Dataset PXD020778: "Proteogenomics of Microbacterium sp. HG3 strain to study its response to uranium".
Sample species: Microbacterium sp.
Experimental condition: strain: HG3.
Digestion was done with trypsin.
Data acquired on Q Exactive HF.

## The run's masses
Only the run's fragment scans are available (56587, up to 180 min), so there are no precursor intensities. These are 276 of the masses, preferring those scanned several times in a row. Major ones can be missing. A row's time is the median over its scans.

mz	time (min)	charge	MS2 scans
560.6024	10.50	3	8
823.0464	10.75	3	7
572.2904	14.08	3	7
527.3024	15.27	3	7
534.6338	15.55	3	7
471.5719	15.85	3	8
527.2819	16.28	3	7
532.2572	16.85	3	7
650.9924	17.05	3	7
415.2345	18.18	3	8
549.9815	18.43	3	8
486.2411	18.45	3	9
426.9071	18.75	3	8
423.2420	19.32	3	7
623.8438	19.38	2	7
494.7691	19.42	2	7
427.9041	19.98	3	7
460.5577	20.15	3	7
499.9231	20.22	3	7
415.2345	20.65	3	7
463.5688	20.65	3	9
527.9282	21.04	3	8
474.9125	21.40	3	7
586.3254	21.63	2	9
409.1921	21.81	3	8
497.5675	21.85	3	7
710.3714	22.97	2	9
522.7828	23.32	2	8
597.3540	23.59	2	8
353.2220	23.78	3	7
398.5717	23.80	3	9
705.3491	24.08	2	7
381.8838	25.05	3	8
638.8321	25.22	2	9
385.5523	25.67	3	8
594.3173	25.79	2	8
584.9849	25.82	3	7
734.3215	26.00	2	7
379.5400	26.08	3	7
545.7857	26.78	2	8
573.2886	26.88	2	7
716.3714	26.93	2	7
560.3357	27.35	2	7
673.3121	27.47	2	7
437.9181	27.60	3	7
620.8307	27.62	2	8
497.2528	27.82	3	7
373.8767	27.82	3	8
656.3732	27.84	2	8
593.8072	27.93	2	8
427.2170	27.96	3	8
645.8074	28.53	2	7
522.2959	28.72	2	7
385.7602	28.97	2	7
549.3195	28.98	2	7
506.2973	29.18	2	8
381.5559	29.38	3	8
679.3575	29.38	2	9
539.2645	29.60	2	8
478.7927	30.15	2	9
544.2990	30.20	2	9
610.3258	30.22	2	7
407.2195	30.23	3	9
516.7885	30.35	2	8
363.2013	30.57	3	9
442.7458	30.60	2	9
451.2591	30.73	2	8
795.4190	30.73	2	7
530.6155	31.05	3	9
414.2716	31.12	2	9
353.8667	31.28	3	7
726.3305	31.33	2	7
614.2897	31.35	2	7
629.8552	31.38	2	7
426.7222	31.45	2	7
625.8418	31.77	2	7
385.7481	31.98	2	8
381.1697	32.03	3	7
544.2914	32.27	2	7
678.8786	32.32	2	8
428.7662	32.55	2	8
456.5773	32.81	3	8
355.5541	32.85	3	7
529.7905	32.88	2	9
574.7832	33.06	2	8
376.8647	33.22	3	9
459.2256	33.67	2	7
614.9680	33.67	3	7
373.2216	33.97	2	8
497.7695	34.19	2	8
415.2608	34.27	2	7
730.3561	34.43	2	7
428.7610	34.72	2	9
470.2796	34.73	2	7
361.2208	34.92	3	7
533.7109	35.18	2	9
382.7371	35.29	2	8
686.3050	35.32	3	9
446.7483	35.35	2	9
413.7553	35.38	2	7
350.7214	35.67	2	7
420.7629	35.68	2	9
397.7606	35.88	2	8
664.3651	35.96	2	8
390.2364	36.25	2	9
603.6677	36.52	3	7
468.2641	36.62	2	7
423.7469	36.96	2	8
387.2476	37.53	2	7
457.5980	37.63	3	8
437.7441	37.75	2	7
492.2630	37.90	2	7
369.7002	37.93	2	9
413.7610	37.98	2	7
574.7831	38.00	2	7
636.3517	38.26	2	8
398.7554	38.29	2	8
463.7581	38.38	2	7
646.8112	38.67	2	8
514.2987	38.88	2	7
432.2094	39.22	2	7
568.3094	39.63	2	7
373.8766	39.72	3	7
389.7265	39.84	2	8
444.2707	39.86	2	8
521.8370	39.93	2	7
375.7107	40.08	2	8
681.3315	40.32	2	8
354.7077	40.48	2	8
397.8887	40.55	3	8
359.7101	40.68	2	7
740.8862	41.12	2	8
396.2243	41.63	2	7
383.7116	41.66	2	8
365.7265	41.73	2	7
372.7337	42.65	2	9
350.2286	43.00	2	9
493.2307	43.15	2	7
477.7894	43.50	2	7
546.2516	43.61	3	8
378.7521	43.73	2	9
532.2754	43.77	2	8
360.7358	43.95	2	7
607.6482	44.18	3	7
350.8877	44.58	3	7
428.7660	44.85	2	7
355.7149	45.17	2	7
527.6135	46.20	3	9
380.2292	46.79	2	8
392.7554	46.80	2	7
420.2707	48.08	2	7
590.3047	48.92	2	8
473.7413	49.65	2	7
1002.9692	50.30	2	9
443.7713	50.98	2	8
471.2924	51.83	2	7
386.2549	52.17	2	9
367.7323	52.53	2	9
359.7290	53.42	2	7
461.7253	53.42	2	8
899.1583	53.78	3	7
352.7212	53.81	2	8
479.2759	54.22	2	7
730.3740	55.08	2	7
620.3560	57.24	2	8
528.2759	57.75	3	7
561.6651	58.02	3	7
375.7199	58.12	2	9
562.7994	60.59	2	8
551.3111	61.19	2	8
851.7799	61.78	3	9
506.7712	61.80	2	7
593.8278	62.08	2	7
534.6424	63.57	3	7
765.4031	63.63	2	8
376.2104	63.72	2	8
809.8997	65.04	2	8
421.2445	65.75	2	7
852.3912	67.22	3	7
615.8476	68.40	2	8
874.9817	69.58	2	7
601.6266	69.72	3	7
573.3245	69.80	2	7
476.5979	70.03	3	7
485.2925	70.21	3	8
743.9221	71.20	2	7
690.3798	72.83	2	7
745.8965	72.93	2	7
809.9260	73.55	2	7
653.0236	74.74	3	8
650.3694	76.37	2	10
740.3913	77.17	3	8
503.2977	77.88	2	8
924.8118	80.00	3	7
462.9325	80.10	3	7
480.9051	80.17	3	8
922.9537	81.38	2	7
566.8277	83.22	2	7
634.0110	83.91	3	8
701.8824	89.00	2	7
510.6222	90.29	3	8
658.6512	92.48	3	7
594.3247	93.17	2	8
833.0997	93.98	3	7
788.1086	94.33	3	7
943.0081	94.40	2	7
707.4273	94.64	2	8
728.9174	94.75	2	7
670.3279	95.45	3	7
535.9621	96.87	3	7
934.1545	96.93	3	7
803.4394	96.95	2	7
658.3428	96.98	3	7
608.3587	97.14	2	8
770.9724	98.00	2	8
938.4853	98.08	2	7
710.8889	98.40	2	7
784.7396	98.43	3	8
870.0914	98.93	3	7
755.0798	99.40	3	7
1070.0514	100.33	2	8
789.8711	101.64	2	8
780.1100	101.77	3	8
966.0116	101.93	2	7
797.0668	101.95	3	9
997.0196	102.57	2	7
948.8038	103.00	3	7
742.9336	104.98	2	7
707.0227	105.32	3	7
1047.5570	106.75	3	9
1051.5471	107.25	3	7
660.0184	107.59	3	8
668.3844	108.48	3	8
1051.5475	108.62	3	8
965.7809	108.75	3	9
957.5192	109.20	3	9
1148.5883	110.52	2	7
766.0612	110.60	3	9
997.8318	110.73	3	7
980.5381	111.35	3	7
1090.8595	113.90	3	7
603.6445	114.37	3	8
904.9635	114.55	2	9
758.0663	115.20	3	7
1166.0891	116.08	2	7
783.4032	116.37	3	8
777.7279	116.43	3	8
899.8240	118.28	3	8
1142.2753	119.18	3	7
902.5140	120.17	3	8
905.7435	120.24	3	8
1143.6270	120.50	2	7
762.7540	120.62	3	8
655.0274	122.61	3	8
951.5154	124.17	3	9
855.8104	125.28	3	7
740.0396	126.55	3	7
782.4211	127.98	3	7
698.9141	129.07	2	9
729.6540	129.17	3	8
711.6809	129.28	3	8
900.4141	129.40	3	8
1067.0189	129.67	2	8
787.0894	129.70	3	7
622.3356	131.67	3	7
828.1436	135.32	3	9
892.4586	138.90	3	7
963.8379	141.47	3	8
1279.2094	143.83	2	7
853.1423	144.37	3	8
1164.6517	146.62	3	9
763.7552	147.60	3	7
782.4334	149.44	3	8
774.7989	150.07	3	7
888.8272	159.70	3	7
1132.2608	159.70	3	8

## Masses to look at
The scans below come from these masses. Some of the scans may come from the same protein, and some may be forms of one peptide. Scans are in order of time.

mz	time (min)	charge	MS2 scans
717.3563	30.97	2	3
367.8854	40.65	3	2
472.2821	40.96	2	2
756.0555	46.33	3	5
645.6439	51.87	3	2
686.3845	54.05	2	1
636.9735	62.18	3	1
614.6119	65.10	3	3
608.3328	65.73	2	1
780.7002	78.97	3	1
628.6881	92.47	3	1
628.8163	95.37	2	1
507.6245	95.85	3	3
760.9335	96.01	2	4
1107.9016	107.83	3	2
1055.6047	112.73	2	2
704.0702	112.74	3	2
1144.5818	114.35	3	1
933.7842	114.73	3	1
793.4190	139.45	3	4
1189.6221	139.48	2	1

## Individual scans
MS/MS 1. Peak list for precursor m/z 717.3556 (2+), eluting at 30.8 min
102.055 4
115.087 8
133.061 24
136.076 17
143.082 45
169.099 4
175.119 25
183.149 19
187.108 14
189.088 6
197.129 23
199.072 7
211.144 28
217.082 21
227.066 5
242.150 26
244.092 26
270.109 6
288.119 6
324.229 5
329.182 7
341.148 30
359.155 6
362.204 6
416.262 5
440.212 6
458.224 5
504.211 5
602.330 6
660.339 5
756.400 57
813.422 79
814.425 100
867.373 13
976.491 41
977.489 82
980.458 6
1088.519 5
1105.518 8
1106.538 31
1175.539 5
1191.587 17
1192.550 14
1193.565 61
Proposed peptide: AAVSEYGPGGEQLR
Chance of being right: 0.99
Matched peaks: 175.12 [y1], 416.26 [y3], 602.33 [y5], 756.40 [y7], 813.42 [y8], 976.49 [y9], 1105.52 [y10], 1192.55 [y11], 143.08 [b2], 242.15 [b3], 329.18 [b4], 458.22 [b5], 1175.54 [y11-NH3], 440.21 [b5-H2O], 115.09 [a2], 244.09 [int GGE], 341.15 [int PGGE], 102.06 [imm E], 136.08 [imm Y]

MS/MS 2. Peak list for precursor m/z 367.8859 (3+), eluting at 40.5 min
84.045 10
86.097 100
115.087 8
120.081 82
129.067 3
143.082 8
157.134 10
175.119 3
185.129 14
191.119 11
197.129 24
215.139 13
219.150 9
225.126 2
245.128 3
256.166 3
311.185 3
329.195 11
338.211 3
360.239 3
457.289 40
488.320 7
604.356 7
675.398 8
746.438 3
Proposed peptide: ELLAAFPGRK
Chance of being right: 0.99
Matched peaks: 360.24 [y3], 457.29 [y4], 604.36 [y5], 675.40 [y6], 746.44 [y7], 225.13 [b2-H2O], 338.21 [b3-H2O], 215.14 [a2], 115.09 [int AA-CO], 143.08 [int AA], 157.13 [int LA-CO], 185.13 [int LA], 245.13 [int FP], 256.17 [int LAA], 311.19 [int PGR], 84.05 [imm E-H2O], 86.10 [imm L/I], 120.08 [imm F]

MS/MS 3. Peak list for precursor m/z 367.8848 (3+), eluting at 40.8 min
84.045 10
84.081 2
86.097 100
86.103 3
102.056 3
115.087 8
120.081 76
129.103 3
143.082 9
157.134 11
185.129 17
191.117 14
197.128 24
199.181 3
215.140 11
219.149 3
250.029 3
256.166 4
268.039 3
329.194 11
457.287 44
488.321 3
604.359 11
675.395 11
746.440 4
The same precursor as scan 2 and at about the same time. Shared peaks include that scan's y4, y5, y6 and y7.
Proposed peptide: ELLAAFPGRK
Chance of being right: 0.90
Matched peaks: 457.29 [y4], 604.36 [y5], 675.40 [y6], 746.44 [y7], 129.10 [y1-H2O], 102.06 [a1], 215.14 [a2], 115.09 [int AA-CO], 143.08 [int AA], 157.13 [int LA-CO], 185.13 [int LA], 256.17 [int LAA], 84.05 [imm E-H2O], 84.08 [imm K-NH3], 86.10 [imm L/I], 120.08 [imm F]

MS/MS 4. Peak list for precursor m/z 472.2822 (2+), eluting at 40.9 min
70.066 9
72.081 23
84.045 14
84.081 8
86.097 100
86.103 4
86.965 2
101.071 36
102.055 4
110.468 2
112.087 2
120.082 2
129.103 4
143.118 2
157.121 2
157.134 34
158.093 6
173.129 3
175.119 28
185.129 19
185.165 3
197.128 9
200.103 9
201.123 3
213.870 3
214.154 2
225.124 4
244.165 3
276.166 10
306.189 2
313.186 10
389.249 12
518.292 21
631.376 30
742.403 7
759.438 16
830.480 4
Proposed peptide: LAQLELTR
Chance of being right: 0.99
Matched peaks: 175.12 [y1], 276.17 [y2], 389.25 [y3], 518.29 [y4], 631.38 [y5], 759.44 [y6], 830.48 [y7], 185.13 [b2], 313.19 [b3], 158.09 [y1-NH3], 742.40 [y6-NH3], 157.13 [a2], 200.10 [int AQ], 84.05 [imm E-H2O], 86.10 [imm L/I], 101.07 [imm Q], 102.06 [imm E], 112.09 [imm R-NH3]

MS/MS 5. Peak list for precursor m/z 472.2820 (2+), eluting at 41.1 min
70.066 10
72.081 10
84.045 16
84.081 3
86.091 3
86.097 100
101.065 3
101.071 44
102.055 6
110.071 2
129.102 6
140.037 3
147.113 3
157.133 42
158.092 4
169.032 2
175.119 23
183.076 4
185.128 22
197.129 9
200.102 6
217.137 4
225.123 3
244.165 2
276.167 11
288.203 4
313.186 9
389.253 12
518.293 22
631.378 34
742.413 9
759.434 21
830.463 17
Same precursor as scan 4 and at about the same time. Shared peaks include that scan's b2, b3, y1, y2, y3, y4, y5 and y6.
Proposed peptide: LAQLELTR
Chance of being right: 0.99
Matched peaks: 175.12 [y1], 276.17 [y2], 389.25 [y3], 518.29 [y4], 631.38 [y5], 759.43 [y6], 185.13 [b2], 313.19 [b3], 158.09 [y1-NH3], 742.41 [y6-NH3], 157.13 [a2], 200.10 [int AQ], 84.05 [imm E-H2O], 86.10 [imm L/I], 101.07 [imm Q], 102.06 [imm E]

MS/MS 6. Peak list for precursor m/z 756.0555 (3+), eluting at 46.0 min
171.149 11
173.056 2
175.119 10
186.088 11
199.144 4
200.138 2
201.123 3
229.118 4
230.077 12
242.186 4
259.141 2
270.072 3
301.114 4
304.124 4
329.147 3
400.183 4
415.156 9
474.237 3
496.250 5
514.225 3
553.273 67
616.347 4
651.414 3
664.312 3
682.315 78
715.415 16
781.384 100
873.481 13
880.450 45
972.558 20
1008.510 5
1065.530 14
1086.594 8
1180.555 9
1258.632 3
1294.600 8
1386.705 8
Proposed peptide: LKNLM[+15.9949]VSAVNDGQVVEGGYTR
Chance of being right: 0.99
Matched peaks: 175.12 [y1], 496.25 [y4], 553.27 [y5], 682.32 [y6], 781.38 [y7], 880.45 [y8], 1008.51 [y9], 1065.53 [y10], 1180.56 [y11], 1294.60 [y12], 242.19 [b2], 616.35 [b5], 715.42 [b6], 873.48 [b8], 972.56 [b9], 1086.59 [b10], 1258.63 [b12], 1386.71 [b13], 259.14 [y2-NH3], 651.41 [b6-CH4SO], 171.15 [int VV-CO], 173.06 [int DG], 186.09 [int GQ], 199.14 [int VV], 201.12 [int VE-CO], 229.12 [int VE], 230.08 [int ND], 301.11 [int DGQ], 329.15 [int VND], 400.18 [int AVND], 415.16 [int NDGQ], 474.24 [int NLM[+15.9949]V]

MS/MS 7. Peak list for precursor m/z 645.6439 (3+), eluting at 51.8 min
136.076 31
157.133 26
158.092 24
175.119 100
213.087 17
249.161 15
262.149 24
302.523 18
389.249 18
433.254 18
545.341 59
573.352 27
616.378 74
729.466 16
Proposed peptide: [-17.0265]-QDPDHETRDELAGVITR
Chance of being right: 0.90
From: Phospho-sugar mutase (NMQ05_06335, A0ACD4B9X1, Microbacterium maritypicum)
Matched peaks: 175.12 [y1], 389.25 [y3], 545.34 [y5], 616.38 [y6], 729.47 [y7], 158.09 [y1-NH3], 213.09 [int DP]

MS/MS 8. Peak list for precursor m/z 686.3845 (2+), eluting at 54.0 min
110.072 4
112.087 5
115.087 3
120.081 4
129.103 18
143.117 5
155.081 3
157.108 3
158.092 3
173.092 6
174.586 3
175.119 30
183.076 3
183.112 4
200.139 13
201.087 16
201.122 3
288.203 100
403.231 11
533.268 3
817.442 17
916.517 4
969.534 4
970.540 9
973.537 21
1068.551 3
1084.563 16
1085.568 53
Proposed peptide: RLEGALTIDDLR
Chance of being right: 0.90
From: Alpha-hydroxy-acid oxidizing protein (NMQ05_13940, A0ACD4B3F7, Microbacterium maritypicum)
Matched peaks: 175.12 [y1], 288.20 [y2], 403.23 [y3], 916.52 [y8], 973.54 [y9], 969.53 [b9], 1084.56 [b10], 157.11 [y1-H2O], 158.09 [y1-NH3], 112.09 [imm R-NH3]

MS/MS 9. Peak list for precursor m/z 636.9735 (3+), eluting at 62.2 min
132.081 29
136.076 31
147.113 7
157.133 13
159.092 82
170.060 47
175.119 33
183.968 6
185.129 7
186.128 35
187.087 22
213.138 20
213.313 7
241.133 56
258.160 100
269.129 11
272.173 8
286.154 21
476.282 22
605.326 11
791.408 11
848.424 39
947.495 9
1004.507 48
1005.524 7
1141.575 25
Proposed peptide: WVYTAM[+15.9949]HGVGWETLSR
Chance of being right: 0.99
From: Phospho-sugar mutase (NMQ05_06335, A0ACD4B9X1, Microbacterium maritypicum)
Matched peaks: 175.12 [y1], 476.28 [y4], 605.33 [y5], 791.41 [y6], 848.42 [y7], 947.50 [y8], 1004.51 [y9], 1141.58 [y10], 286.15 [b2], 258.16 [a2], 136.08 [imm Y], 159.09 [imm W]

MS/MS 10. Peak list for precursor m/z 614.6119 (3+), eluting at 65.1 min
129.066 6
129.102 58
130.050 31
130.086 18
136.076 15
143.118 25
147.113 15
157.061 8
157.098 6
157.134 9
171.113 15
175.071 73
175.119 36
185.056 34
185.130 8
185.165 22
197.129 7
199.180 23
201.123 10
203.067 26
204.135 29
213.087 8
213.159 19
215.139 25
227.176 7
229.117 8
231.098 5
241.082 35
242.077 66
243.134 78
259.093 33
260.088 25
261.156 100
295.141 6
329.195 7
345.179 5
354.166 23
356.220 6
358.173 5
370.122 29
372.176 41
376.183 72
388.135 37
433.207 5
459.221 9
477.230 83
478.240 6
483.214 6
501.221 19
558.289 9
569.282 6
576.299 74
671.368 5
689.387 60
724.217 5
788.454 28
Proposed peptide: unknown

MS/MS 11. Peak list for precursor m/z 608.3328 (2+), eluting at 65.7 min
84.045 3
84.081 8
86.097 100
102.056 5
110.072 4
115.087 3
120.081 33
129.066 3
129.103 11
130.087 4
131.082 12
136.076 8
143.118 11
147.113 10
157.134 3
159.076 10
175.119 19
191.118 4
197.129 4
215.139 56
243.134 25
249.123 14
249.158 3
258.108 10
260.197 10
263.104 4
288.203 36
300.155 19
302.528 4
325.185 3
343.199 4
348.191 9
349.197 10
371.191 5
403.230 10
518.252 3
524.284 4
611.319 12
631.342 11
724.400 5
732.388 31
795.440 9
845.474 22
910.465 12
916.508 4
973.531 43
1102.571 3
Compared with scan 8, the neutral mass is about 156.10 Da lighter. Recurring here: scan 8's y1, y2, y3, y8 and y9.
Proposed peptide: LEGALTIDDLR
Chance of being right: 0.99
From: Alpha-hydroxy-acid oxidizing protein (NMQ05_13940, A0ACD4B3F7, Microbacterium maritypicum)
Matched peaks: 175.12 [y1], 288.20 [y2], 403.23 [y3], 518.25 [y4], 631.34 [y5], 732.39 [y6], 845.47 [y7], 916.51 [y8], 973.53 [y9], 1102.57 [y10], 243.13 [b2], 300.16 [b3], 371.19 [b4], 215.14 [a2], 343.20 [a4], 129.07 [int GA], 258.11 [int EGA], 84.05 [imm E-H2O], 86.10 [imm L/I], 102.06 [imm E]
Apparently also in the isolation window: SAFDALSYSVR, 2+, precursor 608.30. Ions: 159.08 [b2], 524.28 [y4], 724.40 [y6], 795.44 [y7], 910.47 [y8]

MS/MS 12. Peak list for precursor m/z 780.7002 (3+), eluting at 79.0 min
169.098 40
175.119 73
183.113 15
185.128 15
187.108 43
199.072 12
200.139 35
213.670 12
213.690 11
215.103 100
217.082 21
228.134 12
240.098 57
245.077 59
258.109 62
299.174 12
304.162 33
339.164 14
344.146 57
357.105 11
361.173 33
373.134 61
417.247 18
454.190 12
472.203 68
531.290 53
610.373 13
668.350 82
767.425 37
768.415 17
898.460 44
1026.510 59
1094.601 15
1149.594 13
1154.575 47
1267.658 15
Proposed peptide: VDEQVSGNDELQQMVHNLER
Chance of being right: 0.99
Matched peaks: 175.12 [y1], 304.16 [y2], 417.25 [y3], 531.29 [y4], 668.35 [y5], 767.43 [y6], 898.46 [y7], 1026.51 [y8], 1154.58 [y9], 1267.66 [y10], 215.10 [b2], 344.15 [b3], 472.20 [b4], 454.19 [b4-H2O], 187.11 [a2], 200.14 [int QV-CO], 217.08 [int DE-CO], 228.13 [int QV], 240.10 [int EQ-H2O], 245.08 [int DE], 258.11 [int EQ], 373.13 [int DEQ]

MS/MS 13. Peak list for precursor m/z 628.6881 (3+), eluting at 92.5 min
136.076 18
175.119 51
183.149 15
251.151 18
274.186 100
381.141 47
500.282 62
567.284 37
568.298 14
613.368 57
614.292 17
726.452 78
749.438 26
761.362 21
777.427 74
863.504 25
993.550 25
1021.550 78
Proposed peptide: [-17.0265]-QLDRAPIPFHLLPEVR
Chance of being right: 0.99
From: Alpha-hydroxy-acid oxidizing protein (NMQ05_13940, A0ACD4B3F7, Microbacterium maritypicum)
Matched peaks: 175.12 [y1], 274.19 [y2], 500.28 [y4], 613.37 [y5], 726.45 [y6], 863.50 [y7], 567.28 [b5], 777.43 [b7], 1021.55 [b9], 993.55 [y8-NH3], 251.15 [int HL]

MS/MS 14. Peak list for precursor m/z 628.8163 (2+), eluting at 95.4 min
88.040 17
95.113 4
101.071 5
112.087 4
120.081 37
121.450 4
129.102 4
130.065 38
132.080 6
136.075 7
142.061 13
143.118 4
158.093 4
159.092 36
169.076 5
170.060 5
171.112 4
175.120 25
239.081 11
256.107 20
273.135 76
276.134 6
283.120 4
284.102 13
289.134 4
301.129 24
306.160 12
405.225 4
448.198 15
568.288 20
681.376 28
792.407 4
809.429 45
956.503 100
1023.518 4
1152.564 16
Proposed peptide: NWFQLYVMR
Chance of being right: 0.99
From: Alpha-hydroxy-acid oxidizing protein (NMQ05_13940, A0ACD4B3F7, Microbacterium maritypicum)
Matched peaks: 175.12 [y1], 306.16 [y2], 405.23 [y3], 568.29 [y4], 681.38 [y5], 809.43 [y6], 956.50 [y7], 301.13 [b2], 448.20 [b3], 158.09 [y1-NH3], 289.13 [y2-NH3], 276.13 [y4-NH3++], 792.41 [y6-NH3], 283.12 [b2-H2O], 284.10 [b2-NH3], 273.14 [a2], 101.07 [imm Q], 112.09 [imm R-NH3], 120.08 [imm F], 136.08 [imm Y], 159.09 [imm W]

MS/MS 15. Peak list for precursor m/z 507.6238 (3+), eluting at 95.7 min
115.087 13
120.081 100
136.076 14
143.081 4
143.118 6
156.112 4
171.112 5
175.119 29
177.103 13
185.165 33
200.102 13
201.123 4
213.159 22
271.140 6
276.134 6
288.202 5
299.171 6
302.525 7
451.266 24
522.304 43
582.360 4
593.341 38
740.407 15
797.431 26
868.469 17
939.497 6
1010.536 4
Proposed peptide: VLVAQAAAGFAAYLR
Chance of being right: 0.99
From: Phospho-sugar mutase (NMQ05_06335, A0ACD4B9X1, Microbacterium maritypicum)
Matched peaks: 175.12 [y1], 288.20 [y2], 451.27 [y3], 522.30 [y4], 593.34 [y5], 740.41 [y6], 797.43 [y7], 868.47 [y8], 939.50 [y9], 1010.54 [y10], 213.16 [b2], 582.36 [b6], 185.17 [a2], 115.09 [int AA-CO], 143.08 [int AA], 143.12 [int VA-CO], 171.11 [int VA], 200.10 [int AQ], 271.14 [int AQA], 276.13 [int AGF], 299.17 [int VAQ], 120.08 [imm F], 136.08 [imm Y]

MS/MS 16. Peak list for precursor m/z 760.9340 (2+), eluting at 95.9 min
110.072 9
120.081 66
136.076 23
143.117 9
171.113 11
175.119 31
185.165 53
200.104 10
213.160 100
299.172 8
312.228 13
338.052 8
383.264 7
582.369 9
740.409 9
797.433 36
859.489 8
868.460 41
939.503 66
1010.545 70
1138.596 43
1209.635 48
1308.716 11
Same neutral mass as scan 15, at another charge and at about the same time. Shared peaks include that scan's b2, b6, y1, y6, y7, y8, y9 and y10.
Proposed peptide: VLVAQAAAGFAAYLR
Chance of being right: 0.99
From: Phospho-sugar mutase (NMQ05_06335, A0ACD4B9X1, Microbacterium maritypicum)
Matched peaks: 175.12 [y1], 740.41 [y6], 797.43 [y7], 868.46 [y8], 939.50 [y9], 1010.55 [y10], 1138.60 [y11], 1209.64 [y12], 1308.72 [y13], 213.16 [b2], 312.23 [b3], 383.26 [b4], 582.37 [b6], 185.17 [a2], 143.12 [int VA-CO], 171.11 [int VA], 200.10 [int AQ], 299.17 [int VAQ], 120.08 [imm F], 136.08 [imm Y]

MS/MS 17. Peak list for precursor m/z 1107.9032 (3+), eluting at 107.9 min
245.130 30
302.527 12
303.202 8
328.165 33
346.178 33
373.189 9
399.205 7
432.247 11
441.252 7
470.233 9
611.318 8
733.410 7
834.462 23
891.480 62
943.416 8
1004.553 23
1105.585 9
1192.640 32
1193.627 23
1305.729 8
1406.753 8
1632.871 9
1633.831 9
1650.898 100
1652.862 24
Proposed peptide: LMQTEGETAGAGAAAAAGIPFTLSTLGTTSIEGVK
Chance of being right: 0.90
From: Alpha-hydroxy-acid oxidizing protein (NMQ05_13940, A0ACD4B3F7, Microbacterium maritypicum)
Matched peaks: 303.20 [y3], 432.25 [y4], 733.41 [y7], 834.46 [y8], 891.48 [y9], 1004.55 [y10], 1192.64 [y12], 1305.73 [y13], 1406.75 [y14], 1650.90 [y16], 245.13 [b2], 373.19 [b3], 1632.87 [y16-H2O], 943.42 [b9-H2O], 328.17 [int PFT-H2O], 346.18 [int PFT]

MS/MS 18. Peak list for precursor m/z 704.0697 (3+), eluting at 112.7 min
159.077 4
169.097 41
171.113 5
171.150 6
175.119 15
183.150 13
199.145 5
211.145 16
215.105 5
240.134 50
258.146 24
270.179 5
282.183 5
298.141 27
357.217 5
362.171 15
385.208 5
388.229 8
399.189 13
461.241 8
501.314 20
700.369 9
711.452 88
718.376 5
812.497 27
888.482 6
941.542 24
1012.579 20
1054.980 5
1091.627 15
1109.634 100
Proposed peptide: ASVVFDVVALPAETPLIAAAR
Chance of being right: 0.99
From: Shikimate 5-dehydrogenase (PWF71_00265, A0AAJ5VBH3, Microbacterium maritypicum)
Matched peaks: 175.12 [y1], 388.23 [y4], 501.31 [y5], 711.45 [y7], 812.50 [y8], 941.54 [y9], 1012.58 [y10], 1109.63 [y11], 159.08 [b2], 258.15 [b3], 357.22 [b4], 718.38 [b7], 888.48 [b9], 1091.63 [y11-H2O], 240.13 [b3-H2O], 700.37 [b7-H2O], 169.10 [int PA], 171.11 [int VA], 171.15 [int VV-CO], 183.15 [int LP-CO], 199.15 [int VV], 211.15 [int LP], 215.11 [int DV], 270.18 [int VVA], 282.18 [int ALP], 298.14 [int PAE], 362.17 [int VFD], 385.21 [int DVVA], 399.19 [int PAET], 461.24 [int VVFD]

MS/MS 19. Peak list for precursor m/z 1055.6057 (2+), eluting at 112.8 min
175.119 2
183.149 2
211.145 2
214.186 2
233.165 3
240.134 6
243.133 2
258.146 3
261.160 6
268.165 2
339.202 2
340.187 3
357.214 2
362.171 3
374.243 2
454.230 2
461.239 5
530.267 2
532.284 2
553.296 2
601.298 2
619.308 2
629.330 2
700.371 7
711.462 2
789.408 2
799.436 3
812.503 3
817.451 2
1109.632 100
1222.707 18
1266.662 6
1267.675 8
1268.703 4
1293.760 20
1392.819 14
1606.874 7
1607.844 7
The same neutral mass as scan 18, in a different charge state and at about the same time. Shared peaks include scan 18's b3, b4, y1, y7, y8 and y11.
Proposed peptide: ASVVFDVVALPAETPLIAAAR
Chance of being right: 0.90
From: Shikimate 5-dehydrogenase (PWF71_00265, A0AAJ5VBH3, Microbacterium maritypicum)
Matched peaks: 175.12 [y1], 711.46 [y7], 812.50 [y8], 1109.63 [y11], 1222.71 [y12], 1293.76 [y13], 1392.82 [y14], 258.15 [b3], 357.21 [b4], 619.31 [b6], 817.45 [b8], 240.13 [b3-H2O], 339.20 [b4-H2O], 601.30 [b6-H2O], 700.37 [b7-H2O], 799.44 [b8-H2O], 183.15 [int LP-CO], 211.15 [int LP], 362.17 [int VFD], 461.24 [int VVFD]

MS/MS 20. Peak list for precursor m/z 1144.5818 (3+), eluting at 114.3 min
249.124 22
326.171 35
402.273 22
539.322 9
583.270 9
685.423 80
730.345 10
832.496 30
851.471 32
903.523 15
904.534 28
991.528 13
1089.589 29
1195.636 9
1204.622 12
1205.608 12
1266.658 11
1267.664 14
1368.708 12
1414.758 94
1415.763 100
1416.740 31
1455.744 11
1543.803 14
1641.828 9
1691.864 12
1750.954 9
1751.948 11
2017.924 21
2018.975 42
Proposed peptide: VGGVGRPLDWSAATSWTFEPLDGEAFPSVALAK
Chance of being right: 0.90
Matched peaks: 402.27 [y4], 685.42 [y7], 832.50 [y8], 903.52 [y9], 1089.59 [y11], 1204.62 [y12], 1414.76 [y14], 1543.80 [y15], 851.47 [b9], 1195.64 [b12], 1266.66 [b13], 249.12 [int TF], 326.17 [int PLD], 539.32 [int PSVALA], 583.27 [int PLDGEA], 1267.66 [b13 13C], 1415.76 [y14 13C]

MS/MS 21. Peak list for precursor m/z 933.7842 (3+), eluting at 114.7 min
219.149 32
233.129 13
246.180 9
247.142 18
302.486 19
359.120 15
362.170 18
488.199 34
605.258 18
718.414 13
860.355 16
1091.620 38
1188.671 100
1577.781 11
Proposed peptide: VFDAGDP[+15.9949]STSDIGSDEPPYIVMELVK selected as M+2
Chance of being right: 0.85
Matched peaks: 246.18 [y2], 718.41 [y6], 1091.62 [y9], 1188.67 [y10], 247.14 [b2], 362.17 [b3], 605.26 [b6], 219.15 [a2], 359.12 [int DAGD]

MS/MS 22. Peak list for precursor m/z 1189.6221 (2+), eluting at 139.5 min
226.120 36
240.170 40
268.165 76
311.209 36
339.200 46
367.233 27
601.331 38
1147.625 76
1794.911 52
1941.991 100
Proposed peptide: APGIVFGFEEALGYLVNPETVR
Chance of being right: 0.60
From: Phospho-sugar mutase (NMQ05_06335, A0ACD4B9X1, Microbacterium maritypicum), if the peptide is right
Matched peaks: 601.33 [y5], 1147.63 [y10], 226.12 [b3], 339.20 [b4], 311.21 [a4], 268.17 [int PGI], 367.23 [int PGIV]

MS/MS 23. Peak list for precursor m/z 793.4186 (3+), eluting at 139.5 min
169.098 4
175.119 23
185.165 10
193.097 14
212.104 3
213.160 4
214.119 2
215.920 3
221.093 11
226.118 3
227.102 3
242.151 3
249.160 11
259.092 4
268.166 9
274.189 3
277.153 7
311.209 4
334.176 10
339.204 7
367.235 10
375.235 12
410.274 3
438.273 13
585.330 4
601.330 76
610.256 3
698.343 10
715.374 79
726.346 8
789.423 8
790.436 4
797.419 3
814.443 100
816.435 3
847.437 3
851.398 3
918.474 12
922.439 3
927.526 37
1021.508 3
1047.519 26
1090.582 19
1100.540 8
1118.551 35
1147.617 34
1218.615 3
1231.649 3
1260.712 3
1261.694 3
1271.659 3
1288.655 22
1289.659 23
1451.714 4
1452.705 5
Proposed peptide: APGIVFGFEEALGYLVNPETVR
Chance of being right: 0.99
From: Phospho-sugar mutase (NMQ05_06335, A0ACD4B9X1, Microbacterium maritypicum)
Matched peaks: 175.12 [y1], 274.19 [y2], 375.24 [y3], 601.33 [y5], 715.37 [y6], 814.44 [y7], 927.53 [y8], 1090.58 [y9], 1147.62 [y10], 1260.71 [y11], 169.10 [b2], 226.12 [b3], 339.20 [b4], 438.27 [b5], 585.33 [b6], 789.42 [b8], 918.47 [b9], 1047.52 [b10], 1118.55 [b11], 1231.65 [b12], 1288.66 [b13], 1451.71 [b14], 698.34 [y6-NH3], 797.42 [y7-NH3], 1100.54 [b11-H2O], 311.21 [a4], 410.27 [a5], 185.17 [int IV-CO], 193.10 [int GY-CO], 212.10 [int NP], 213.16 [int IV], 214.12 [int VN], 221.09 [int GY], 227.10 [int PE], 242.15 [int ALG], 249.16 [int YL-CO], 259.09 [int EE], 268.17 [int PGI], 277.15 [int YL], 334.18 [int LGY], 367.24 [int PGIV], 1289.66 [b13 13C], 1452.71 [b14 13C]

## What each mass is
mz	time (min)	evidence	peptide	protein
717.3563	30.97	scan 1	AAVSEYGPGGEQLR	-
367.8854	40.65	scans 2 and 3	ELLAAFPGRK	-
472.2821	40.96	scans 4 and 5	LAQLELTR	-
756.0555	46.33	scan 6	LKNLM[+15.9949]VSAVNDGQVVEGGYTR	-
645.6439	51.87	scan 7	[-17.0265]-QDPDHETRDELAGVITR	Phospho-sugar mutase (A0ACD4B9X1)
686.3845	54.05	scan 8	RLEGALTIDDLR	Alpha-hydroxy-acid oxidizing protein (A0ACD4B3F7)
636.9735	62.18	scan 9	WVYTAM[+15.9949]HGVGWETLSR	Phospho-sugar mutase (A0ACD4B9X1)
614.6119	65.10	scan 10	not assigned	-
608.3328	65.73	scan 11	LEGALTIDDLR	Alpha-hydroxy-acid oxidizing protein (A0ACD4B3F7)
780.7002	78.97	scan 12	VDEQVSGNDELQQMVHNLER	-
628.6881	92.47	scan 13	[-17.0265]-QLDRAPIPFHLLPEVR	Alpha-hydroxy-acid oxidizing protein (A0ACD4B3F7)
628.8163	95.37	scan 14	NWFQLYVMR	Alpha-hydroxy-acid oxidizing protein (A0ACD4B3F7)
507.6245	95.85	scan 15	VLVAQAAAGFAAYLR	Phospho-sugar mutase (A0ACD4B9X1)
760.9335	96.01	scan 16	VLVAQAAAGFAAYLR	Phospho-sugar mutase (A0ACD4B9X1)
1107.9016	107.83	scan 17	LMQTEGETAGAGAAAAAGIPFTLSTLGTTSIEGVK	Alpha-hydroxy-acid oxidizing protein (A0ACD4B3F7)
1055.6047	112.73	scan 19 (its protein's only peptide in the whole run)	ASVVFDVVALPAETPLIAAAR	Shikimate 5-dehydrogenase (A0AAJ5VBH3) (rests on one peptide)
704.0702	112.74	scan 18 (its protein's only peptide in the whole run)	ASVVFDVVALPAETPLIAAAR	Shikimate 5-dehydrogenase (A0AAJ5VBH3) (rests on one peptide)
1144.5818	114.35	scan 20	VGGVGRPLDWSAATSWTFEPLDGEAFPSVALAK	-
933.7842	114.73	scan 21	VFDAGDP[+15.9949]STSDIGSDEPPYIVMELVK selected as M+2	-
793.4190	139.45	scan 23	APGIVFGFEEALGYLVNPETVR	Phospho-sugar mutase (A0ACD4B9X1)
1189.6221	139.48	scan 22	APGIVFGFEEALGYLVNPETVR (uncertain)	Phospho-sugar mutase (A0ACD4B9X1), if the peptide is right

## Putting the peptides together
- Scans 7, 9, 15, 16 and 23: 4 peptides of Phospho-sugar mutase (NMQ05_06335, A0ACD4B9X1, Microbacterium maritypicum). These scans cover residues 15-31, 72-86, 236-251 and 388-409 of its 556 residues. Scan 22 may belong here too.
- Scans 8, 11, 13, 14 and 17: 5 peptides of Alpha-hydroxy-acid oxidizing protein (NMQ05_13940, A0ACD4B3F7, Microbacterium maritypicum). These scans cover residues 29-40, 113-147, 155-163 and 304-319 of its 419 residues.